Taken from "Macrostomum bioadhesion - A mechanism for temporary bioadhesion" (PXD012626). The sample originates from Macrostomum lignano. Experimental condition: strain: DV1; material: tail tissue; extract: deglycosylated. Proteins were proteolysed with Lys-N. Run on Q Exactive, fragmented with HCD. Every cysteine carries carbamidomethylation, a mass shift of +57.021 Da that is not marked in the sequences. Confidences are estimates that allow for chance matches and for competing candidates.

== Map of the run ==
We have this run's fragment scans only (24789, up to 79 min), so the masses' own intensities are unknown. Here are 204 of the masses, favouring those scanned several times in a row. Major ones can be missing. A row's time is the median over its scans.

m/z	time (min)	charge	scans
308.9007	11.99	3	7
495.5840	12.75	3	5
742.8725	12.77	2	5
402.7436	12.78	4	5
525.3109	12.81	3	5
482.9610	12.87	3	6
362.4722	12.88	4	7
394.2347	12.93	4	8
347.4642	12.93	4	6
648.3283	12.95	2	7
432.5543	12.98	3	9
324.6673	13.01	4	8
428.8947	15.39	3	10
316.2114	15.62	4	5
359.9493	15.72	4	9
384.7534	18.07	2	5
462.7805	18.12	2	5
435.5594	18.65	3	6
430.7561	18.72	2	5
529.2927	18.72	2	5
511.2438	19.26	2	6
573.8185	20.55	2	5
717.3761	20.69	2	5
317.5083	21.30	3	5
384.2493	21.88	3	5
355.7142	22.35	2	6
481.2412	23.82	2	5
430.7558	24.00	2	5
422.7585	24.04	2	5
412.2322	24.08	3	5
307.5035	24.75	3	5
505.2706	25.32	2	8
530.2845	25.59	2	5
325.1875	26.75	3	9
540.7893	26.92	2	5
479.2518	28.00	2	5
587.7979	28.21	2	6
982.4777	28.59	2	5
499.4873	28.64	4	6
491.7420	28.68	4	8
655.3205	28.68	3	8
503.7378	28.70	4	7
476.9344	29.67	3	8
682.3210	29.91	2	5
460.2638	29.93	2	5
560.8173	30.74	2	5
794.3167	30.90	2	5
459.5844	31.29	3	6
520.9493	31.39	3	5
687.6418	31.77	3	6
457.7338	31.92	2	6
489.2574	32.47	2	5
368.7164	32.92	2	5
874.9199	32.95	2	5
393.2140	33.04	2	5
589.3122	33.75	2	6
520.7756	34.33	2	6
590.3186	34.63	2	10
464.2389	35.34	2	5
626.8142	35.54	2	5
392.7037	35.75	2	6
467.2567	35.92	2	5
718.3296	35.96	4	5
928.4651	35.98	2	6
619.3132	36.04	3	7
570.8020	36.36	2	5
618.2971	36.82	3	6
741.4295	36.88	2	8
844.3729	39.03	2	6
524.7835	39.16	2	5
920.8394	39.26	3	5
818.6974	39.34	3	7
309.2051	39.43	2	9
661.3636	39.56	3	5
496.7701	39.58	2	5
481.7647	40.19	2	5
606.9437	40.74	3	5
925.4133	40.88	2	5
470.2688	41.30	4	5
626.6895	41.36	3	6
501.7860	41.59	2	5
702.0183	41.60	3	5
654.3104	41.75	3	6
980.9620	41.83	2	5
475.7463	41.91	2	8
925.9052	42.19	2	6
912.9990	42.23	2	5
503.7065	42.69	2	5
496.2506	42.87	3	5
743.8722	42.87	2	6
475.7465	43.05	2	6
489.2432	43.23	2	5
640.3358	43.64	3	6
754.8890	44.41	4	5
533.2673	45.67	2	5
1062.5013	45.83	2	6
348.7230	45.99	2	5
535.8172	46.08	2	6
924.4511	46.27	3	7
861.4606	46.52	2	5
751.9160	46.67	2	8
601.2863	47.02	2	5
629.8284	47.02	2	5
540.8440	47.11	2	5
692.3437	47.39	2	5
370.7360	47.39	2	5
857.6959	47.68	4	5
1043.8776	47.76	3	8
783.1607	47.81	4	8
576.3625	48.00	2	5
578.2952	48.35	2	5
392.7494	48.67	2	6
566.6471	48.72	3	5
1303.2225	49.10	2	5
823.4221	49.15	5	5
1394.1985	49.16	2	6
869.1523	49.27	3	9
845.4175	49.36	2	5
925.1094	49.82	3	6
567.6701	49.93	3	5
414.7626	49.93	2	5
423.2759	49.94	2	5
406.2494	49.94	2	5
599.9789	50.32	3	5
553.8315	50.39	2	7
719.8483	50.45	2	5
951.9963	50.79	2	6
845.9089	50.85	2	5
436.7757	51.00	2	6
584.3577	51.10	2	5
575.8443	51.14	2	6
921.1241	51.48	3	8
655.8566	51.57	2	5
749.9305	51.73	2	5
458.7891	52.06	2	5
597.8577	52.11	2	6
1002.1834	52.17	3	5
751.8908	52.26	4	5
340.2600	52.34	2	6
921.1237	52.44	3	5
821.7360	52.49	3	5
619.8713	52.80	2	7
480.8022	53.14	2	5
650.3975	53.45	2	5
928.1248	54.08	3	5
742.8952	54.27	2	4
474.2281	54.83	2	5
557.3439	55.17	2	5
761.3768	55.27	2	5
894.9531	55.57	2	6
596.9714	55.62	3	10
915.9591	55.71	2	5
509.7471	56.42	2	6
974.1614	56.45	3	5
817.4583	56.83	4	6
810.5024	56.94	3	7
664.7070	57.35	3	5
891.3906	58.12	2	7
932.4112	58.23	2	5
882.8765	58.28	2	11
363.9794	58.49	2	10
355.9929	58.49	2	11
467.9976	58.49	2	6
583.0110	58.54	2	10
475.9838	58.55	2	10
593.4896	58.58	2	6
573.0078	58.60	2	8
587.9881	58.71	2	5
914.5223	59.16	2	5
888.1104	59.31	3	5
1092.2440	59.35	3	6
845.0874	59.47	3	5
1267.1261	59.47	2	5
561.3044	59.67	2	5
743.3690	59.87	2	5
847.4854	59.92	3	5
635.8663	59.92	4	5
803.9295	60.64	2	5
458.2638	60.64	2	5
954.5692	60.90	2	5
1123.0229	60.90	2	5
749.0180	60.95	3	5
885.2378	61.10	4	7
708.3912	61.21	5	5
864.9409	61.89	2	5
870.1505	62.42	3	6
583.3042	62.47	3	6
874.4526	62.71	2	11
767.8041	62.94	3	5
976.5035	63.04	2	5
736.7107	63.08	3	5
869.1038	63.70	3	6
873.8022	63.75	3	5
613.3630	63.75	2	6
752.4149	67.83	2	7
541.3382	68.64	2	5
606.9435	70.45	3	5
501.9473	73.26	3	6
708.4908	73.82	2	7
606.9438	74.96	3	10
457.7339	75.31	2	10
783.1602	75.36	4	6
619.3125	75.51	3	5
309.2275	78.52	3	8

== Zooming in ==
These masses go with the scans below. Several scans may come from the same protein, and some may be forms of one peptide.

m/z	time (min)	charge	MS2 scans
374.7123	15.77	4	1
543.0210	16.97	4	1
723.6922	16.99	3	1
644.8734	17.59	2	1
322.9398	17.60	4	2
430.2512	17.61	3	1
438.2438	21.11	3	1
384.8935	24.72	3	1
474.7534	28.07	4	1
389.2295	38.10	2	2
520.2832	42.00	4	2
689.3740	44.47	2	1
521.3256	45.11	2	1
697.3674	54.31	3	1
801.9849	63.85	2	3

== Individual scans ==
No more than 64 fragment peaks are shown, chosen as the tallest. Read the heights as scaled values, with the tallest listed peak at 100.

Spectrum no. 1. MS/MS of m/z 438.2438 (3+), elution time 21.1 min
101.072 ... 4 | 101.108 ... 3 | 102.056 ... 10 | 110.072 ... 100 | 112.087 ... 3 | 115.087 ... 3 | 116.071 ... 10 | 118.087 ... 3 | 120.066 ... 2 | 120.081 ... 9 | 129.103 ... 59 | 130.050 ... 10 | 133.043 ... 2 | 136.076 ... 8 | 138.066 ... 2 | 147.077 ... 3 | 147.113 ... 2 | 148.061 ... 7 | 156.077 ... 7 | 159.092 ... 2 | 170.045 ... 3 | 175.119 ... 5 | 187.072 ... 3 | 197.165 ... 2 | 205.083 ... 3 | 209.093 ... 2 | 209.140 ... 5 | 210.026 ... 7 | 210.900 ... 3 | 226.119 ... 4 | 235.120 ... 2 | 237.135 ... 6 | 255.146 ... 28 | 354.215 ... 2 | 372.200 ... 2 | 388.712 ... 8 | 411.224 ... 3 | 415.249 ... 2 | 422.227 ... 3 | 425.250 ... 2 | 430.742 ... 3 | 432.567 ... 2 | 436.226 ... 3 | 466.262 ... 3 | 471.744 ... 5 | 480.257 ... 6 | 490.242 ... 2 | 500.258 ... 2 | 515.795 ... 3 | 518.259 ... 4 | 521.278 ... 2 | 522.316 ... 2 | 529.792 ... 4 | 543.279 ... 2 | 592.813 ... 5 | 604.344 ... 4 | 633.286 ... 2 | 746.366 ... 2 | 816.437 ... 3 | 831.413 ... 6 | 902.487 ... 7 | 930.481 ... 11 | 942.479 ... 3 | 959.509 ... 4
Explained peaks: 118.087 is y1 +V; 255.146 is y2 +H; 354.215 is y3 +V; 425.250 is y4 +A; 592.813 is y10++; 959.509 is b8; 480.257 is b8++; 529.792 is b9++ +V; 237.135 is y2-H2O; 226.119 is b2-NH3; 436.226 is b7-NH3++; 942.479 is b8-NH3; 471.744 is b8-NH3++; 521.278 is b9-NH3++; 101.108 is a1; 432.567 is precursor-NH3+++; 372.200 is NTR internal; 500.258 is NTRQ internal; 101.072 is immonium Q; 110.072 is immonium H; 112.087 is immonium R-NH3; 136.076 is immonium Y
Peptide: KNTRQPYAVHV - almost certain

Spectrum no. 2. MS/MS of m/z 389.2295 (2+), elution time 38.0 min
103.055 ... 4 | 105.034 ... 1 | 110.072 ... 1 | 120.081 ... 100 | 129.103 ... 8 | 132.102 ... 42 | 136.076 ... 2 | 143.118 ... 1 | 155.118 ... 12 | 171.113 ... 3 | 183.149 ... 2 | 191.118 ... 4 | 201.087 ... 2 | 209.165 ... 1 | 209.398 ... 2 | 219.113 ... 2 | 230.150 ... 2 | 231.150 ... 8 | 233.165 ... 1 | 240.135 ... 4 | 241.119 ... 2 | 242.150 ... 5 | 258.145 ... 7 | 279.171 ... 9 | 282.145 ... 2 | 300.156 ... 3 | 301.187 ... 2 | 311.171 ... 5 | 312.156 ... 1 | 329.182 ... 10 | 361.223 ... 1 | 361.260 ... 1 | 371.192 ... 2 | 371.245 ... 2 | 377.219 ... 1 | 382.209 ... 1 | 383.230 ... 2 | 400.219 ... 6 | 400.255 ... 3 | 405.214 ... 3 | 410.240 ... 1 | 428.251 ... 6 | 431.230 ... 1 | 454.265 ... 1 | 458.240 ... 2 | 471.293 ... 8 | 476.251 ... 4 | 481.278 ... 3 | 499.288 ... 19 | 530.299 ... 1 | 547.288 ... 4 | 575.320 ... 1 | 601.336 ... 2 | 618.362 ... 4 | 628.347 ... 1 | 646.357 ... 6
Explained peaks: 132.102 is y1 +L; 279.171 is y2 +F; 258.145 is b2 +KE; 329.182 is b3 +A; 428.251 is b4 +V; 499.288 is b5 +A; 646.357 is b6 +F; 240.135 is b2-H2O; 241.119 is b2-NH3; 311.171 is b3-H2O; 312.156 is b3-NH3; 410.240 is b4-H2O; 481.278 is b5-H2O; 628.347 is b6-H2O; 230.150 is a2; 301.187 is a3; 400.255 is a4; 471.293 is a5; 618.362 is a6; 143.118 is AV-CO internal; 171.113 is AV internal; 191.118 is AF-CO internal; 201.087 is EA internal; 219.113 is AF internal; 242.150 is AVA internal; 282.145 is EAV-H2O internal; 300.156 is EAV internal; 371.192 is EAVA internal; 120.081 is immonium F
Peptide: KEAVAFL - almost certain

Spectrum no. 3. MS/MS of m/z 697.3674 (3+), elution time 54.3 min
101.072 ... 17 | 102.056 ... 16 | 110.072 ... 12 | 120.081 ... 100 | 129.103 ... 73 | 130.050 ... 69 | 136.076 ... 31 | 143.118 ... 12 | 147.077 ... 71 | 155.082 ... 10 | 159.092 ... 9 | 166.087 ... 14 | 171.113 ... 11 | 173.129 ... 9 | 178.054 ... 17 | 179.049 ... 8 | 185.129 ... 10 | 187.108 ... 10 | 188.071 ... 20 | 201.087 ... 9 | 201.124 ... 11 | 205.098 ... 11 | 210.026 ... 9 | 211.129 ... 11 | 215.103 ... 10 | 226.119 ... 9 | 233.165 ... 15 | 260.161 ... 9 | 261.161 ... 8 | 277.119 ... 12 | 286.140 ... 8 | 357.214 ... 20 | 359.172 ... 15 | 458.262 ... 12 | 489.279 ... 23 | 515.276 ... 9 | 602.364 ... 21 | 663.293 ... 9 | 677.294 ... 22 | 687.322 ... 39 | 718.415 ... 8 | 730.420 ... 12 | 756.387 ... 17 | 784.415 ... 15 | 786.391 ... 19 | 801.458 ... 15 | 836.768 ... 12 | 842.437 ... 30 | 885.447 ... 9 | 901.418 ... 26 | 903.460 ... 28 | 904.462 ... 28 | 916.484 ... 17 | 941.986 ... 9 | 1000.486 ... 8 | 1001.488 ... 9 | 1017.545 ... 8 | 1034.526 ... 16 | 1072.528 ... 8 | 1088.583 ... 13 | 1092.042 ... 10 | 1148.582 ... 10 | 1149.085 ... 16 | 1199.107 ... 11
Explained peaks: 205.098 is y1 +W; 359.172 is y3 +PG; 515.276 is y4 +R; 687.322 is y6 +GD; 786.391 is y7 +V; 901.418 is y8 +D; 1000.486 is y9 +V; 756.387 is b8; 903.460 is b9 +F; 941.986 is b19++; 885.447 is b9-H2O; 286.140 is LGD internal; 120.081 is immonium F; 159.092 is immonium W; 904.462 is b9 13C; 1001.488 is y9 13C
Peptide: KGLGDDVAFLAVDVGDRPGW isolated at M+3 - highly likely

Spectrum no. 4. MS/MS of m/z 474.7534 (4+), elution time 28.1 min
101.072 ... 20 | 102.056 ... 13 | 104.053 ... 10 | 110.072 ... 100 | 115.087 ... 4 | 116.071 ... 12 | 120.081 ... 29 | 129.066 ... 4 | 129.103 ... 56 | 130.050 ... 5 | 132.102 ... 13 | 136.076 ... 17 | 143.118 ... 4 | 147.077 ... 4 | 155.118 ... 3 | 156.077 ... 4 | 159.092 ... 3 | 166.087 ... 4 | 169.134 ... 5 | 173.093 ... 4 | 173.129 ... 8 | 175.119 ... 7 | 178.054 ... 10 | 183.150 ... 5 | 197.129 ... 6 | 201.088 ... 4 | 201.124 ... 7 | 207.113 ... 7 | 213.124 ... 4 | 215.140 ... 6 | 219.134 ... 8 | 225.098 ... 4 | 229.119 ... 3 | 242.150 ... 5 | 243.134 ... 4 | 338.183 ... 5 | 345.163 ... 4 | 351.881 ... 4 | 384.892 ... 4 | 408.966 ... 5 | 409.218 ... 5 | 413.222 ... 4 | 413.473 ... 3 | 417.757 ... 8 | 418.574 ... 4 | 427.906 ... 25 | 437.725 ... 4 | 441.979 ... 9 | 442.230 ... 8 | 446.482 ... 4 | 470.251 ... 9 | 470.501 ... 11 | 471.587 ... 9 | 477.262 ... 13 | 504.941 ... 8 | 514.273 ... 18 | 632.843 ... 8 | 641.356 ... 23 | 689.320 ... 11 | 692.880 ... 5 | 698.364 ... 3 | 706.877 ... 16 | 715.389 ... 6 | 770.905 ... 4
Explained peaks: 132.102 is y1 +L; 219.134 is y2 +S; 384.892 is b9+++; 641.356 is b10++ +E; 427.906 is b10+++; 706.877 is b11++ +M; 471.587 is b11+++; 770.905 is b12++ +Q; 514.273 is b12+++; 201.124 is y2-H2O; 338.183 is y3-H2O; 632.843 is b10-NH3++; 698.364 is b11-NH3++; 470.251 is precursor-H2O++++; 470.501 is precursor-NH3++++; 173.093 is AE-CO internal; 201.088 is AE internal; 215.140 is LE-CO internal; 225.098 is HS internal; 242.150 is QL internal; 243.134 is LE internal; 442.230 is EQLA internal; 101.072 is immonium Q; 102.056 is immonium E; 104.053 is immonium M; 110.072 is immonium H
Peptide: RRLEREQLAEMQHSL - highly likely

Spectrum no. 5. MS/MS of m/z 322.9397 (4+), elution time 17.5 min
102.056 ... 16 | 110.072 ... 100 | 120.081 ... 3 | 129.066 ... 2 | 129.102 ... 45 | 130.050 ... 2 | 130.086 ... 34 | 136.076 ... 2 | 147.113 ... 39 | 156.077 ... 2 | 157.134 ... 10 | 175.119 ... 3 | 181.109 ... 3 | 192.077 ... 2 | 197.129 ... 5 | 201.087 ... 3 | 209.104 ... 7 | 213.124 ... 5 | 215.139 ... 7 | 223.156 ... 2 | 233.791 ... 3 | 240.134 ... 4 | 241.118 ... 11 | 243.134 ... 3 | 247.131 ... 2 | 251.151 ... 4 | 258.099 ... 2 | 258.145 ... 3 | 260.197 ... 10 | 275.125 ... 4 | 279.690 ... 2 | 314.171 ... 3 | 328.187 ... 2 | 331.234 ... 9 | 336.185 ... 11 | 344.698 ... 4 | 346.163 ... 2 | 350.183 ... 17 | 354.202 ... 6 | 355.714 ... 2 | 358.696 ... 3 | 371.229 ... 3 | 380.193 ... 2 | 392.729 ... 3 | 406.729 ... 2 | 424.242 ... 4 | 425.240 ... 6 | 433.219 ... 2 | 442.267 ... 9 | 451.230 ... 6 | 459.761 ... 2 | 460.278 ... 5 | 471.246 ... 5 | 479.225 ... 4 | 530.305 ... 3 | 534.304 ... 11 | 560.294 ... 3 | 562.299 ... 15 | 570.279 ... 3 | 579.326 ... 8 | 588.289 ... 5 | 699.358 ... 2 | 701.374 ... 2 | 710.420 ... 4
Explained peaks: 147.113 is y1 +K; 260.197 is y2 +I; 331.234 is y3 +A; 460.278 is y4 +E; 710.420 is y6 +HL; 355.714 is y6++; 424.242 is y7++ +H; 459.761 is y8++ +A; 258.145 is b2 +KE; 371.229 is b3 +I; 442.267 is b4 +A; 579.326 is b5 +H; 358.696 is b6++ +H; 129.102 is y1-H2O; 130.086 is y1-NH3; 240.134 is b2-H2O; 241.118 is b2-NH3; 354.202 is b3-NH3; 425.240 is b4-NH3; 213.124 is b4-NH3++; 562.299 is b5-NH3; 699.358 is b6-NH3; 350.183 is b6-NH3++; 406.729 is b7-NH3++; 471.246 is b8-NH3++; 181.109 is AH-CO internal; 201.087 is EA internal; 209.104 is AH internal; 215.139 is EI-CO internal; 223.156 is HL-CO internal; 243.134 is EI internal; 247.131 is HH-CO internal; 251.151 is HL internal; 275.125 is HH internal; 314.171 is EIA internal; 346.163 is AHH internal; 380.193 is HLE internal; 451.230 is EIAH internal; 102.056 is immonium E; 110.072 is immonium H
Peptide: KEIAHHLEAIK - almost certain

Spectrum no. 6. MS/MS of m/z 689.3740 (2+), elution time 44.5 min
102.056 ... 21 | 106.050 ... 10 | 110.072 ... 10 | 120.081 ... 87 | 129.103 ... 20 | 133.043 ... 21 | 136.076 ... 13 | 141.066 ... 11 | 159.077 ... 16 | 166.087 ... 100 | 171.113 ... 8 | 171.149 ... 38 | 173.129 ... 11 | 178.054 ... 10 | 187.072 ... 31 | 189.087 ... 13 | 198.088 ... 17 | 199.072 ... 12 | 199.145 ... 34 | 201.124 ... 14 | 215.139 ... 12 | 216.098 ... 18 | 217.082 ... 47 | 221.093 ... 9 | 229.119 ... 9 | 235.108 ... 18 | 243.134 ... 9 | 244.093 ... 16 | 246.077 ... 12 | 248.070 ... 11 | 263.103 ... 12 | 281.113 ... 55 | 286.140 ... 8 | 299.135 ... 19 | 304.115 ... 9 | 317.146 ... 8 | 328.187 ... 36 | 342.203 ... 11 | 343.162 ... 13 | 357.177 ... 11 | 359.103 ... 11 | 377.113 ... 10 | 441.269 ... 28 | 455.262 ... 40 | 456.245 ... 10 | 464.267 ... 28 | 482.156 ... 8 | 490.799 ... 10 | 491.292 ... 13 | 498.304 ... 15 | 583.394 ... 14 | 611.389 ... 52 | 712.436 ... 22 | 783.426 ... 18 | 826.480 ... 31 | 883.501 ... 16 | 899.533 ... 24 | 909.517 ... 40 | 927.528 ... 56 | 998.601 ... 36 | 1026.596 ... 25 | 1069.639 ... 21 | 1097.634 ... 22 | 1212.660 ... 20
Explained peaks: 166.087 is y1 +F; 281.113 is y2 +D; 498.304 is b4; 611.389 is b5 +I; 712.436 is b6 +T; 826.480 is b7 +N; 927.528 is b8 +T; 464.267 is b8++; 1026.596 is b9 +V; 1097.634 is b10 +A; 1212.660 is b11 +D; 263.103 is y2-H2O; 909.517 is b8-H2O; 455.262 is b8-H2O++; 583.394 is a5; 899.533 is a8; 998.601 is a9; 1069.639 is a10; 159.077 is AD-CO internal; 171.113 is VA internal; 173.129 is TV-CO internal; 187.072 is AD internal; 198.088 is TN-H2O internal; 201.124 is TV internal; 215.139 is IT internal; 216.098 is TN internal; 243.134 is EL internal; 286.140 is VAD internal; 299.135 is TNT-H2O internal; 317.146 is TNT internal; 102.056 is immonium E; 120.081 is immonium F
Peptide: VRELITNTVADF - almost certain

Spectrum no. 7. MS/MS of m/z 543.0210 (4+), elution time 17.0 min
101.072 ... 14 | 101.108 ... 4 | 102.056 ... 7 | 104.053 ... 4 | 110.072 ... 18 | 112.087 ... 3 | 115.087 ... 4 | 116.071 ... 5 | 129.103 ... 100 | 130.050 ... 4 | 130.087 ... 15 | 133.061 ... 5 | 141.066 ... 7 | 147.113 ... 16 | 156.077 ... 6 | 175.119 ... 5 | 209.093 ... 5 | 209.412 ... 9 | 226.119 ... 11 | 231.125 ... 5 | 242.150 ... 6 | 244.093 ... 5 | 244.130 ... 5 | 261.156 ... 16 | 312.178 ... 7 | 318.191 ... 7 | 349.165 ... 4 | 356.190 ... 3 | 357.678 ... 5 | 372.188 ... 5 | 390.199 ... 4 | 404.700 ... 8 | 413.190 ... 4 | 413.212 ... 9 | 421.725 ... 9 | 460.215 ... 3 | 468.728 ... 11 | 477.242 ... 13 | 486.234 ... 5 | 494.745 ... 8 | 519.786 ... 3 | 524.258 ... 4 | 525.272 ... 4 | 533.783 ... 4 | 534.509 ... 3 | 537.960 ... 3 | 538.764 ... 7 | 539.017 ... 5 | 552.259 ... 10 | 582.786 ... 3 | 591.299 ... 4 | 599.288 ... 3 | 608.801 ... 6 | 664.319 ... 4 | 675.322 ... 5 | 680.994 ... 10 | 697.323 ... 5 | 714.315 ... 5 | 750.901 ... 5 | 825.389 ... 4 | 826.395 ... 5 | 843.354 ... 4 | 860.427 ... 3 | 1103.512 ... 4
Explained peaks: 147.113 is y1 +K; 261.156 is y2 +N; 390.199 is y3 +E; 860.427 is y8; 494.745 is y9++ +Q; 1103.512 is y10 +D; 552.259 is y10++; 608.801 is y11++ +L; 680.994 is y18+++; 356.190 is b6++; 413.212 is b7++ +N; 477.242 is b8++ +Q; 533.783 is b9++ +L; 591.299 is b10++ +D; 129.103 is y1-H2O; 130.087 is y1-NH3; 244.130 is y2-NH3; 372.188 is y3-H2O; 486.234 is y9-NH3++; 664.319 is y12-NH3++; 404.700 is b7-NH3++; 468.728 is b8-NH3++; 525.272 is b9-NH3++; 582.786 is b10-NH3++; 101.108 is a1; 538.764 is precursor-NH3++++; 242.150 is QL internal; 244.093 is DQ internal; 101.072 is immonium Q; 102.056 is immonium E; 104.053 is immonium M; 110.072 is immonium H; 112.087 is immonium R-NH3; 539.017 is precursor-NH3++++ 13C
Peptide: KHRASMNQLDQAARGDENK - almost certain

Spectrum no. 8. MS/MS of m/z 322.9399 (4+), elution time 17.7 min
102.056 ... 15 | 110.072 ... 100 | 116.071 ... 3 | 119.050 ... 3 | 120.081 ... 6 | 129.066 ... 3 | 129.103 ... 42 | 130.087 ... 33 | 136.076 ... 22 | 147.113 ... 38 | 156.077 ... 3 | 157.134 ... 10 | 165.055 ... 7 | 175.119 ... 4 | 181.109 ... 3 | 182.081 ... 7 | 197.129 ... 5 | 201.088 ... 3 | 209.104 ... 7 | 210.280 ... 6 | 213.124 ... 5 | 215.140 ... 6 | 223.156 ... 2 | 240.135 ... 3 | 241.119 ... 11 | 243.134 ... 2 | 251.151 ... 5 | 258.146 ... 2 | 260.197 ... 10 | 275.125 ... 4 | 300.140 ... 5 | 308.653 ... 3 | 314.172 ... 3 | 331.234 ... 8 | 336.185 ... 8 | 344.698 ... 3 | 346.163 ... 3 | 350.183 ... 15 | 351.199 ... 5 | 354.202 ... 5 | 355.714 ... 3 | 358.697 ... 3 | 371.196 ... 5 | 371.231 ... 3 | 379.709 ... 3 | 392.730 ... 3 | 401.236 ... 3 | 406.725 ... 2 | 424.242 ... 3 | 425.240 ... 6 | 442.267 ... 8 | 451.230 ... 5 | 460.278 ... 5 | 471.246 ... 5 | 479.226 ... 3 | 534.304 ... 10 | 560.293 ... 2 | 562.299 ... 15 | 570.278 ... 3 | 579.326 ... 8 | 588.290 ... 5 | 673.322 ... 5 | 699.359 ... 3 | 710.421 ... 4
Same precursor as scan 5 and at about the same time. Recurring here: scan 5's b6++, y1, y2, y3, y4, y6, y6++ and y7++.
Explained peaks: 147.113 is y1 +K; 260.197 is y2 +I; 331.234 is y3 +A; 460.278 is y4 +E; 710.421 is y6 +HL; 355.714 is y6++; 424.242 is y7++ +H; 258.146 is b2 +KE; 371.231 is b3 +I; 442.267 is b4 +A; 579.326 is b5 +H; 358.697 is b6++ +H; 129.103 is y1-H2O; 130.087 is y1-NH3; 240.135 is b2-H2O; 241.119 is b2-NH3; 354.202 is b3-NH3; 425.240 is b4-NH3; 213.124 is b4-NH3++; 562.299 is b5-NH3; 699.359 is b6-NH3; 350.183 is b6-NH3++; 406.725 is b7-NH3++; 471.246 is b8-NH3++; 181.109 is AH-CO internal; 201.088 is EA internal; 209.104 is AH internal; 215.140 is EI-CO internal; 223.156 is HL-CO internal; 243.134 is EI internal; 251.151 is HL internal; 275.125 is HH internal; 314.172 is EIA internal; 346.163 is AHH internal; 451.230 is EIAH internal; 102.056 is immonium E; 110.072 is immonium H
Peptide: KEIAHHLEAIK - almost certain

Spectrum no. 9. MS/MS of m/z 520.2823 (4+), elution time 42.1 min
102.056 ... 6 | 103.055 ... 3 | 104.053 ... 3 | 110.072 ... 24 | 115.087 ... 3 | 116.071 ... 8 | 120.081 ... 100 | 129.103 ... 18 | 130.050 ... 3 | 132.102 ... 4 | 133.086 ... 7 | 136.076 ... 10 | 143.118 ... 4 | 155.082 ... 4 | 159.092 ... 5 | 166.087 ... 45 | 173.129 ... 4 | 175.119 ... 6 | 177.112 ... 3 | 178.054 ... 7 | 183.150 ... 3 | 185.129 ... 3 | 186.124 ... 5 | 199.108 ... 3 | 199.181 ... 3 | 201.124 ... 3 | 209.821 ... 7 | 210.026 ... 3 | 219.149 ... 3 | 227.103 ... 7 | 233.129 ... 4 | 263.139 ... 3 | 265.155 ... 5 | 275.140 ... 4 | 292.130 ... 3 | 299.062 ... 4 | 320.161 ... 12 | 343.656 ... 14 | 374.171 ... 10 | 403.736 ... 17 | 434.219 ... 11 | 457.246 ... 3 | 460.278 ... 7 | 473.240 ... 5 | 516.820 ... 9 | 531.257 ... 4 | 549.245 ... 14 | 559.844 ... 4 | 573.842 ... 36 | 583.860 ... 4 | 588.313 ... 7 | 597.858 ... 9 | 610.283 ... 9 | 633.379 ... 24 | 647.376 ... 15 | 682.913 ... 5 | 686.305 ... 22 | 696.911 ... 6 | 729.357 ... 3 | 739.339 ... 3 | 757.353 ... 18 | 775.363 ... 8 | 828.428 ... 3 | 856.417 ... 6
Explained peaks: 175.119 is y1 +R; 434.219 is y3 +QM; 549.245 is y4 +D; 686.305 is y5 +H; 343.656 is y5++; 403.736 is b7++; 460.278 is b8++ +I; 516.820 is b9++ +L; 573.842 is b10++ +N; 647.376 is b11++ +F; 696.911 is b12++ +V; 104.053 is immonium M; 110.072 is immonium H; 120.081 is immonium F
Peptide: RAPIRPDILNFVHDQMR - almost certain

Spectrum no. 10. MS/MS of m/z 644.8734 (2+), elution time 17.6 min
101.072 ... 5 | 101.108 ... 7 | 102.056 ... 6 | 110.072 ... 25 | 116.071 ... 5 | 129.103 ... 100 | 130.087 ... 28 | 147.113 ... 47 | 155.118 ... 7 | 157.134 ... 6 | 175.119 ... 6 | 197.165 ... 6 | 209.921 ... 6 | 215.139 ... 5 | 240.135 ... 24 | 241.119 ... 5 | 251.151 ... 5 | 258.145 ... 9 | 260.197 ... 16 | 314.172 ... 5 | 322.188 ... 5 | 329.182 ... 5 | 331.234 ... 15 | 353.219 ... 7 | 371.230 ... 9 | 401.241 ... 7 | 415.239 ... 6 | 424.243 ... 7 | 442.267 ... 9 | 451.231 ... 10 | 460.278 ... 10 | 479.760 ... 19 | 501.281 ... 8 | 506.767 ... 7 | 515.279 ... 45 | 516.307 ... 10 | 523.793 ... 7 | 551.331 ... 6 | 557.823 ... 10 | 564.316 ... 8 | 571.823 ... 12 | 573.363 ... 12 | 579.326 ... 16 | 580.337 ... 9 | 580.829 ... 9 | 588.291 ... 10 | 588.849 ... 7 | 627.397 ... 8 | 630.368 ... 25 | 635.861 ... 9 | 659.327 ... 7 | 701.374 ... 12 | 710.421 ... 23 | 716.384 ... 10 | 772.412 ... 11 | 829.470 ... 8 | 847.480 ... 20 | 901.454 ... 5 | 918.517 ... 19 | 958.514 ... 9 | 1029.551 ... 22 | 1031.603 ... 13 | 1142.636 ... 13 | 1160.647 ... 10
Same neutral mass as scan 8, in a different charge state and at about the same time. Recurring here: that scan's b4, b5, y1, y2, y3, y4, y6 and y7++.
Explained peaks: 147.113 is y1 +K; 260.197 is y2 +I; 331.234 is y3 +A; 460.278 is y4 +E; 573.363 is y5 +L; 710.421 is y6 +H; 847.480 is y7 +H; 424.243 is y7++; 918.517 is y8 +A; 1031.603 is y9 +I; 516.307 is y9++; 1160.647 is y10 +E; 580.829 is y10++; 258.145 is b2 +KE; 371.230 is b3 +I; 442.267 is b4 +A; 579.326 is b5 +H; 716.384 is b6 +H; 829.470 is b7 +L; 415.239 is b7++; 958.514 is b8 +E; 479.760 is b8++; 1029.551 is b9 +A; 515.279 is b9++; 1142.636 is b10 +I; 571.823 is b10++; 129.103 is y1-H2O; 130.087 is y1-NH3; 240.135 is b2-H2O; 241.119 is b2-NH3; 353.219 is b3-H2O; 506.767 is b9-NH3++; 101.108 is a1; 551.331 is a5; 251.151 is HL internal; 314.172 is EIA internal; 322.188 is IAH internal; 451.231 is EIAH internal; 102.056 is immonium E; 110.072 is immonium H
Peptide: KEIAHHLEAIK - almost certain

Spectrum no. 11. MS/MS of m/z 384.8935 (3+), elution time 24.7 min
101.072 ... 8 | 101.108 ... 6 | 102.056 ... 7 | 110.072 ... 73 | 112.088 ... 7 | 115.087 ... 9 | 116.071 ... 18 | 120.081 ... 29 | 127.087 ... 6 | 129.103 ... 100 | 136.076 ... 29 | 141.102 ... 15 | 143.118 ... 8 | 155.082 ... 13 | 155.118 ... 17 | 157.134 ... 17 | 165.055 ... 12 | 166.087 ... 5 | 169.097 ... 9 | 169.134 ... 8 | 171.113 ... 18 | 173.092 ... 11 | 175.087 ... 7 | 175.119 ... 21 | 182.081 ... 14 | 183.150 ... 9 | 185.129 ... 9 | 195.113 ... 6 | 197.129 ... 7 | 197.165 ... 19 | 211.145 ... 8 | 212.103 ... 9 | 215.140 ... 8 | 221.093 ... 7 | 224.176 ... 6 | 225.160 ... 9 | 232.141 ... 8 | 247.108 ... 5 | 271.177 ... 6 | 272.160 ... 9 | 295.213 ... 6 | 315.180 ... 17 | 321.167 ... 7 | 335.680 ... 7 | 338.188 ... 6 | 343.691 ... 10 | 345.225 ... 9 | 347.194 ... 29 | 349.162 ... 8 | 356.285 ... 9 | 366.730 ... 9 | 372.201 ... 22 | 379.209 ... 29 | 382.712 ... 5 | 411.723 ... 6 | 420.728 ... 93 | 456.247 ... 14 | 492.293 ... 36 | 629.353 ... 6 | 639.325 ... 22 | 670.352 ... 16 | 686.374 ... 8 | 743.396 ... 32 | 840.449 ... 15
Explained peaks: 166.087 is y1 +F; 379.209 is y3 +GR; 492.293 is y4 +L; 629.353 is y5 +H; 315.180 is y5++; 686.374 is y6 +G; 343.691 is y6++; 743.396 is y7 +G; 372.201 is y7++; 840.449 is y8 +P; 420.728 is y8++; 456.247 is y9++ +A; 224.176 is b2-H2O; 225.160 is b2-NH3; 295.213 is b3-H2O; 197.129 is b4-NH3++; 101.108 is a1; 127.087 is PG-CO internal; 141.102 is AP-CO internal; 143.118 is LG-CO internal; 155.082 is PG internal; 157.134 is LA-CO internal; 169.097 is AP internal; 171.113 is LG internal; 185.129 is LA internal; 212.103 is PGG internal; 349.162 is PGGH internal; 110.072 is immonium H; 112.088 is immonium R-NH3; 120.081 is immonium F
Peptide: KLAPGGHLGRF - almost certain

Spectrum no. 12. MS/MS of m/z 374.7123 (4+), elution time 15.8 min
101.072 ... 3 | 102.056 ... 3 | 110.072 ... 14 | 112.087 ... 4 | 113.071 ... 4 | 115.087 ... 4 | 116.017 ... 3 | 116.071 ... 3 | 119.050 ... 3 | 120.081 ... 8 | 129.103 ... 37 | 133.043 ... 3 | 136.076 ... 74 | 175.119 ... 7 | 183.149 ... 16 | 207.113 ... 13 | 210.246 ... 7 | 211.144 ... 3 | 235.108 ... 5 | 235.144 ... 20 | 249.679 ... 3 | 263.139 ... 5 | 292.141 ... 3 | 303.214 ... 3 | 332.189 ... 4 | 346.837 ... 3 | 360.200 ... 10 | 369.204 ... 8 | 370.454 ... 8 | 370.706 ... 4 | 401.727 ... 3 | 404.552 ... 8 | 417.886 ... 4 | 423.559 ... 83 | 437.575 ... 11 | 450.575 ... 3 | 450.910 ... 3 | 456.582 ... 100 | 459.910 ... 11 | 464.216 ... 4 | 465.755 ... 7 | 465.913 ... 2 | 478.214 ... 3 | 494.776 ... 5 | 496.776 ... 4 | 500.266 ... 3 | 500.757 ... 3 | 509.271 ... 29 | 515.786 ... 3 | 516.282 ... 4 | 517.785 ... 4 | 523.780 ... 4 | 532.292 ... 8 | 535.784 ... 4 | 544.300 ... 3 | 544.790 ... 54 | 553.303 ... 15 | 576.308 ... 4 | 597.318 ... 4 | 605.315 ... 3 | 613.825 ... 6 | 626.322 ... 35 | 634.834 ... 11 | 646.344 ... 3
Explained peaks: 360.200 is y4; 332.189 is y6++ +FR; 517.785 is y9++ +SQR; 553.303 is y10++ +A; 369.204 is y10+++; 634.834 is y11++ +Y; 423.559 is y11+++; 456.582 is y12+++ +V; 646.344 is y6-NH3; 401.727 is y7-NH3++; 465.755 is y8-NH3++; 509.271 is y9-NH3++; 544.300 is y10-H2O++; 544.790 is y10-NH3++; 626.322 is y11-NH3++; 211.144 is b2-NH3; 370.454 is precursor-NH3++++; 207.113 is YA-CO internal; 235.108 is YA internal; 235.144 is VY-CO internal; 263.139 is VY internal; 101.072 is immonium Q; 112.087 is immonium R-NH3; 120.081 is immonium F; 136.076 is immonium Y; 370.706 is precursor-NH3++++ 13C
Peptide: KVYASQRFRAGRG - highly likely

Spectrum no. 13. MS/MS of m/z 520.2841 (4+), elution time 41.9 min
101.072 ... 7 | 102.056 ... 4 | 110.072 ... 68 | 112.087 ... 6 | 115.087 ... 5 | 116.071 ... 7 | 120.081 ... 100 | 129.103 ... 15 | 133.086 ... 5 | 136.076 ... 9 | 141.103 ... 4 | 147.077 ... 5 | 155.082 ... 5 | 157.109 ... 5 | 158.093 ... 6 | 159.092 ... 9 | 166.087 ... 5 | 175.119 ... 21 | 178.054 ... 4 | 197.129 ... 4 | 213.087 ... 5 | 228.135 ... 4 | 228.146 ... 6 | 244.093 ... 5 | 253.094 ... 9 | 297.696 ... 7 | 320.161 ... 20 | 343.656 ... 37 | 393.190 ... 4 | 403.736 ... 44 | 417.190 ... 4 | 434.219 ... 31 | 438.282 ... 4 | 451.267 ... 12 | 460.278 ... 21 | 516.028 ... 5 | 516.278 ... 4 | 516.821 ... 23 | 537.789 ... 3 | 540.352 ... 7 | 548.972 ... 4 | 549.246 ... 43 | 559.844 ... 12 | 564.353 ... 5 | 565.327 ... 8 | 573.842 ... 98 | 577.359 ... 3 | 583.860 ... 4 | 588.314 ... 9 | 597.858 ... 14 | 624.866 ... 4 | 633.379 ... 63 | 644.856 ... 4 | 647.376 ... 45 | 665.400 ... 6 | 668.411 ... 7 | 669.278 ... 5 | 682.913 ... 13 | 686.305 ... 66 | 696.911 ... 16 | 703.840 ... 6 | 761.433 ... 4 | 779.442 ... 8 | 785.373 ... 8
Same precursor as scan 9 and at about the same time. Shared peaks include scan 9's b10++, b11++, b12++, y1, y3, y4, y5 and y5++.
Explained peaks: 175.119 is y1 +R; 434.219 is y3 +QM; 549.246 is y4 +D; 686.305 is y5 +H; 343.656 is y5++; 785.373 is y6 +V; 393.190 is y6++; 228.146 is b2 +RA; 438.282 is b4 +PI; 297.696 is b5++ +R; 403.736 is b7++ +PD; 460.278 is b8++ +I; 516.821 is b9++ +L; 573.842 is b10++ +N; 647.376 is b11++ +F; 696.911 is b12++ +V; 548.972 is b14+++ +HD; 157.109 is y1-H2O; 158.093 is y1-NH3; 417.190 is y3-NH3; 669.278 is y5-NH3; 577.359 is b5-NH3; 565.327 is b10-NH3++; 516.028 is precursor-NH3++++; 213.087 is PD internal; 228.135 is LN internal; 244.093 is DQ internal; 253.094 is HD internal; 101.072 is immonium Q; 110.072 is immonium H; 112.087 is immonium R-NH3; 120.081 is immonium F; 516.278 is precursor-NH3++++ 13C
Peptide: RAPIRPDILNFVHDQMR - almost certain

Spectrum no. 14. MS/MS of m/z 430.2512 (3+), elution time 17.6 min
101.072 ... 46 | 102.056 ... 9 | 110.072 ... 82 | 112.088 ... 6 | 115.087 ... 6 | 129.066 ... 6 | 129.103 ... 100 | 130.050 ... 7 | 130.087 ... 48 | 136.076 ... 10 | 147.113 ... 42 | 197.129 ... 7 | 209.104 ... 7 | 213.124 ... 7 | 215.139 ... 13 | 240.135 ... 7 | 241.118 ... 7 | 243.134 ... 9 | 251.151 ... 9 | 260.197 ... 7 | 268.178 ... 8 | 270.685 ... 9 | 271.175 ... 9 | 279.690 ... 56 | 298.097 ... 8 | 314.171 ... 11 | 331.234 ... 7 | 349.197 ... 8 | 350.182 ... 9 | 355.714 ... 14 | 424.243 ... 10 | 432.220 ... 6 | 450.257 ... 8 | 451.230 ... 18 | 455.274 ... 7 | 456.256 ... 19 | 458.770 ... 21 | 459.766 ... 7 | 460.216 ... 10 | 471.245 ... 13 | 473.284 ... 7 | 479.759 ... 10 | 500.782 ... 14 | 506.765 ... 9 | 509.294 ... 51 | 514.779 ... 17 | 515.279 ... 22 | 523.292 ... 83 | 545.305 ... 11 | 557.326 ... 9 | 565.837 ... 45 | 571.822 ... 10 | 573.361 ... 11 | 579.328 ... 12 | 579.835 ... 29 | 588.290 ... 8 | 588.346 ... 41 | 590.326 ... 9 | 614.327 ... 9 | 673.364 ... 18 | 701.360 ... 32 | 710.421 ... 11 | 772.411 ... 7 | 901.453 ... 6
The same neutral mass as scan 10, at another charge and at about the same time. Recurring here: scan 10's b9++, b10++, y1, y2, y3, y5, y6 and y7++.
Explained peaks: 147.113 is y1 +K; 260.197 is y2 +I; 331.234 is y3 +A; 573.361 is y5 +LE; 710.421 is y6 +H; 355.714 is y6++; 424.243 is y7++ +H; 459.766 is y8++ +A; 579.328 is b5; 479.759 is b8++ +HLE; 515.279 is b9++ +A; 571.822 is b10++ +I; 129.103 is y1-H2O; 130.087 is y1-NH3; 240.135 is b2-H2O; 241.118 is b2-NH3; 213.124 is b4-NH3++; 350.182 is b6-NH3++; 471.245 is b8-NH3++; 506.765 is b9-NH3++; 314.171 is EIA internal; 451.230 is EIAH internal; 102.056 is immonium E; 110.072 is immonium H
Peptide: KEIAHHLEAIK - almost certain

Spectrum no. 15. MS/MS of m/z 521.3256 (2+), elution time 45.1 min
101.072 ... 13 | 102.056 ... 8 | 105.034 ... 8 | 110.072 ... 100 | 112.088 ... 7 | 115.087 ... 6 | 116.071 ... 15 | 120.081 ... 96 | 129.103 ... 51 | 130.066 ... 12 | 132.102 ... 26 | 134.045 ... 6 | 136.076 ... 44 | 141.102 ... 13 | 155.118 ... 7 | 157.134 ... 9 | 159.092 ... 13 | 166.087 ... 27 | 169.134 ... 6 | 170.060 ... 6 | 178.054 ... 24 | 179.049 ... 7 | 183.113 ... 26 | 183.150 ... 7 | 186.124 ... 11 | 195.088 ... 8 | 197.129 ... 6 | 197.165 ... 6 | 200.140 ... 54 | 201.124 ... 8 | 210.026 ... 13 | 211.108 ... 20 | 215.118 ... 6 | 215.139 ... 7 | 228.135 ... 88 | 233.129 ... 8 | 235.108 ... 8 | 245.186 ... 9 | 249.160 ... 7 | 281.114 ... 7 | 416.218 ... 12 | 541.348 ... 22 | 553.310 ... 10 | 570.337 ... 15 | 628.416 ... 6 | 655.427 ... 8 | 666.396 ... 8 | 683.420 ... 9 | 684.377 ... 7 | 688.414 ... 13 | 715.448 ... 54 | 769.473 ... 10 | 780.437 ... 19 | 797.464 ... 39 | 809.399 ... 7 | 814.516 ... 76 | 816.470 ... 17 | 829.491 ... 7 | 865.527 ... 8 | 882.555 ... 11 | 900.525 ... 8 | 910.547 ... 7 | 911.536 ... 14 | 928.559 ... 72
Explained peaks: 132.102 is y1 +L; 245.186 is y2 +L; 628.416 is y5 +RLN; 715.448 is y6 +S; 814.516 is y7 +V; 928.559 is y8 +N; 228.135 is b2 +IN; 570.337 is b5 +VSR; 683.420 is b6 +L; 797.464 is b7 +N; 910.547 is b8 +L; 911.536 is y8-NH3; 211.108 is b2-NH3; 553.310 is b5-NH3; 666.396 is b6-NH3; 780.437 is b7-NH3; 200.140 is a2; 655.427 is a6; 769.473 is a7; 882.555 is a8; 112.088 is immonium R-NH3
Peptide: INVSRLNLL - almost certain

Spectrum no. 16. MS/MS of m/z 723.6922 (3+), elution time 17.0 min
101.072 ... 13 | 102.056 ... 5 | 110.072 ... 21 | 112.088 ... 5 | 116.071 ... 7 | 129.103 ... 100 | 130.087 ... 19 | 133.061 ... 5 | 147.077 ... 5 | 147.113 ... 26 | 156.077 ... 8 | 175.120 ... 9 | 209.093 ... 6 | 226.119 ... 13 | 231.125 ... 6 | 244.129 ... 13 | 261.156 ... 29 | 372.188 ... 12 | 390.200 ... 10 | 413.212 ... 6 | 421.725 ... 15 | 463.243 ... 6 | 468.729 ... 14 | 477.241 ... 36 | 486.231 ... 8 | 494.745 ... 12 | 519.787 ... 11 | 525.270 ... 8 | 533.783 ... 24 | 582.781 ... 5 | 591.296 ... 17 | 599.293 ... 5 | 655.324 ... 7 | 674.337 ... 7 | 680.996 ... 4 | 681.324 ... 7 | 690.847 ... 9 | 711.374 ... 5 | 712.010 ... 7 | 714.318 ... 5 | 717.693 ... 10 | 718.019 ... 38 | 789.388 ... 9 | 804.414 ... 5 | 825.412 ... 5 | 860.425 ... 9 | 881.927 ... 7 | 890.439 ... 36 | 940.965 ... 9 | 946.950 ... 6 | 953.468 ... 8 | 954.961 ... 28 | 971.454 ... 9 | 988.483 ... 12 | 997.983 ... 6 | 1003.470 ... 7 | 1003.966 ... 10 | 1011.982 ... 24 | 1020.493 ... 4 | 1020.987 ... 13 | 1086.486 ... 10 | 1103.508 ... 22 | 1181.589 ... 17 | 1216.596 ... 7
The same neutral mass as scan 7, in a different charge state and at about the same time. Shared peaks include that scan's b10++, y1, y2, y3, y8, y9++, y10 and y18+++.
Explained peaks: 147.113 is y1 +K; 261.156 is y2 +N; 390.200 is y3 +E; 789.388 is y7; 860.425 is y8 +A; 988.483 is y9 +Q; 494.745 is y9++; 1103.508 is y10 +D; 1216.596 is y11 +L; 1020.987 is y18++; 680.996 is y18+++; 711.374 is b6; 825.412 is b7 +N; 413.212 is b7++; 953.468 is b8 +Q; 477.241 is b8++; 533.783 is b9++ +L; 1181.589 is b10 +D; 591.296 is b10++; 655.324 is b11++ +Q; 690.847 is b12++ +A; 804.414 is b14++ +AR; 890.439 is b16++ +GD; 954.961 is b17++ +E; 1011.982 is b18++ +N; 129.103 is y1-H2O; 130.087 is y1-NH3; 244.129 is y2-NH3; 372.188 is y3-H2O; 971.454 is y9-NH3; 486.231 is y9-NH3++; 1086.486 is y10-NH3; 468.729 is b8-NH3++; 525.270 is b9-NH3++; 582.781 is b10-NH3++; 881.927 is b16-NH3++; 1003.470 is b18-NH3++; 717.693 is precursor-H2O+++; 718.019 is precursor-NH3+++; 101.072 is immonium Q; 102.056 is immonium E; 110.072 is immonium H; 112.088 is immonium R-NH3; 681.324 is y18+++ 13C; 1003.966 is b18-NH3++ 13C
Peptide: KHRASMNQLDQAARGDENK - almost certain

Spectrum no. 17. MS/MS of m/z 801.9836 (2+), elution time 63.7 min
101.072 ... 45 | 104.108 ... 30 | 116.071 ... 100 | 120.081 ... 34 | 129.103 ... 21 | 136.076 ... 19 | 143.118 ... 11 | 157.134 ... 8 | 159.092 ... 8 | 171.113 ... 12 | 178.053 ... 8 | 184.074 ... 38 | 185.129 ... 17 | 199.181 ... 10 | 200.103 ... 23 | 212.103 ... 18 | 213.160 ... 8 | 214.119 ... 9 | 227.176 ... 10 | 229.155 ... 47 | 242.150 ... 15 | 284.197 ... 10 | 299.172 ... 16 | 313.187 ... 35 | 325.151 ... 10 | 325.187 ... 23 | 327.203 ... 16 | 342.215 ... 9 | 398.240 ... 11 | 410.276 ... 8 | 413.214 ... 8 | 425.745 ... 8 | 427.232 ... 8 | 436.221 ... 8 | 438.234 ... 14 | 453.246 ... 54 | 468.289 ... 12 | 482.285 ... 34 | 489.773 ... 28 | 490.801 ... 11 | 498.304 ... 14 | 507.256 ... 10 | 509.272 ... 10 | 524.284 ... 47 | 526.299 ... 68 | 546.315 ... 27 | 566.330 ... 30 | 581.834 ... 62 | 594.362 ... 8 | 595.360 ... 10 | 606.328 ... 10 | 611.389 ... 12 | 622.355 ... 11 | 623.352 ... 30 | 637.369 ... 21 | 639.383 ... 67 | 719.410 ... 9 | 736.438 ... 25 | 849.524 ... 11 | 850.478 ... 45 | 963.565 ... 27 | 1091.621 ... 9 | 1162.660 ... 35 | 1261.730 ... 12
Explained peaks: none
Peptide: unassigned

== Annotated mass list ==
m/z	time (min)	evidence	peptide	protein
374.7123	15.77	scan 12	KVYASQRFRAGRG	Large ribosomal subunit protein uL4 C-terminal domain-containing protein (A0A267FS98)
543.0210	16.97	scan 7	KHRASMNQLDQAARGDENK	ATP synthase F1 subunit epsilon (A0A267H432)
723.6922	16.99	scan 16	KHRASMNQLDQAARGDENK	ATP synthase F1 subunit epsilon (A0A267H432)
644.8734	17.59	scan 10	KEIAHHLEAIK	ATP synthase F1 subunit epsilon (A0A267H432)
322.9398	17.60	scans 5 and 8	KEIAHHLEAIK	ATP synthase F1 subunit epsilon (A0A267H432)
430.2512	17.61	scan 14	KEIAHHLEAIK	ATP synthase F1 subunit epsilon (A0A267H432)
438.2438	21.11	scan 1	KNTRQPYAVHV	Large ribosomal subunit protein uL4 C-terminal domain-containing protein (A0A267FS98)
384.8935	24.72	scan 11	KLAPGGHLGRF	Large ribosomal subunit protein uL4 C-terminal domain-containing protein (A0A267FS98)
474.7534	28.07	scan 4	RRLEREQLAEMQHSL	ATP synthase F1 subunit epsilon (A0A267H432)
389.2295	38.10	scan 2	KEAVAFL	Large ribosomal subunit protein uL4 C-terminal domain-containing protein (A0A267FS98)
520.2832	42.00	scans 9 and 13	RAPIRPDILNFVHDQMR	Large ribosomal subunit protein uL4 C-terminal domain-containing protein (A0A267FS98)
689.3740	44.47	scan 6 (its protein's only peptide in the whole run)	VRELITNTVADF	Thioredoxin domain-containing protein 17 (A0A267H7S1) (rests on one peptide)
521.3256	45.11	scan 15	INVSRLNLL	Large ribosomal subunit protein uL4 C-terminal domain-containing protein (A0A267FS98)
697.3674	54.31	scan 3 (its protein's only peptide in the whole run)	KGLGDDVAFLAVDVGDRPGW isolated at M+3	Thioredoxin domain-containing protein 17 (A0A267H7S1) (rests on one peptide)
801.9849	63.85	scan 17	not assigned	-

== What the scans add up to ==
- Scans 1, 2, 9, 11, 12, 13 and 15: 6 peptides of Large ribosomal subunit protein uL4 C-terminal domain-containing protein (BOX15_Mlig026115g3, A0A267FS98). These scans cover residues 34-61, 170-176, 187-199 and 235-254 of its 385 residues.
- Scans 3 and 6: 2 peptides of Thioredoxin domain-containing protein 17 (BOX15_Mlig017778g1, A0A267H7S1). These scans cover residues 9-20 and 68-87 of its 133 residues.
- Scans 4, 5, 7, 8, 10, 14 and 16: 3 peptides of ATP synthase F1 subunit epsilon (BOX15_Mlig026008g2, A0A267H432). These scans cover residues 91-105 and 114-143 of its 145 residues.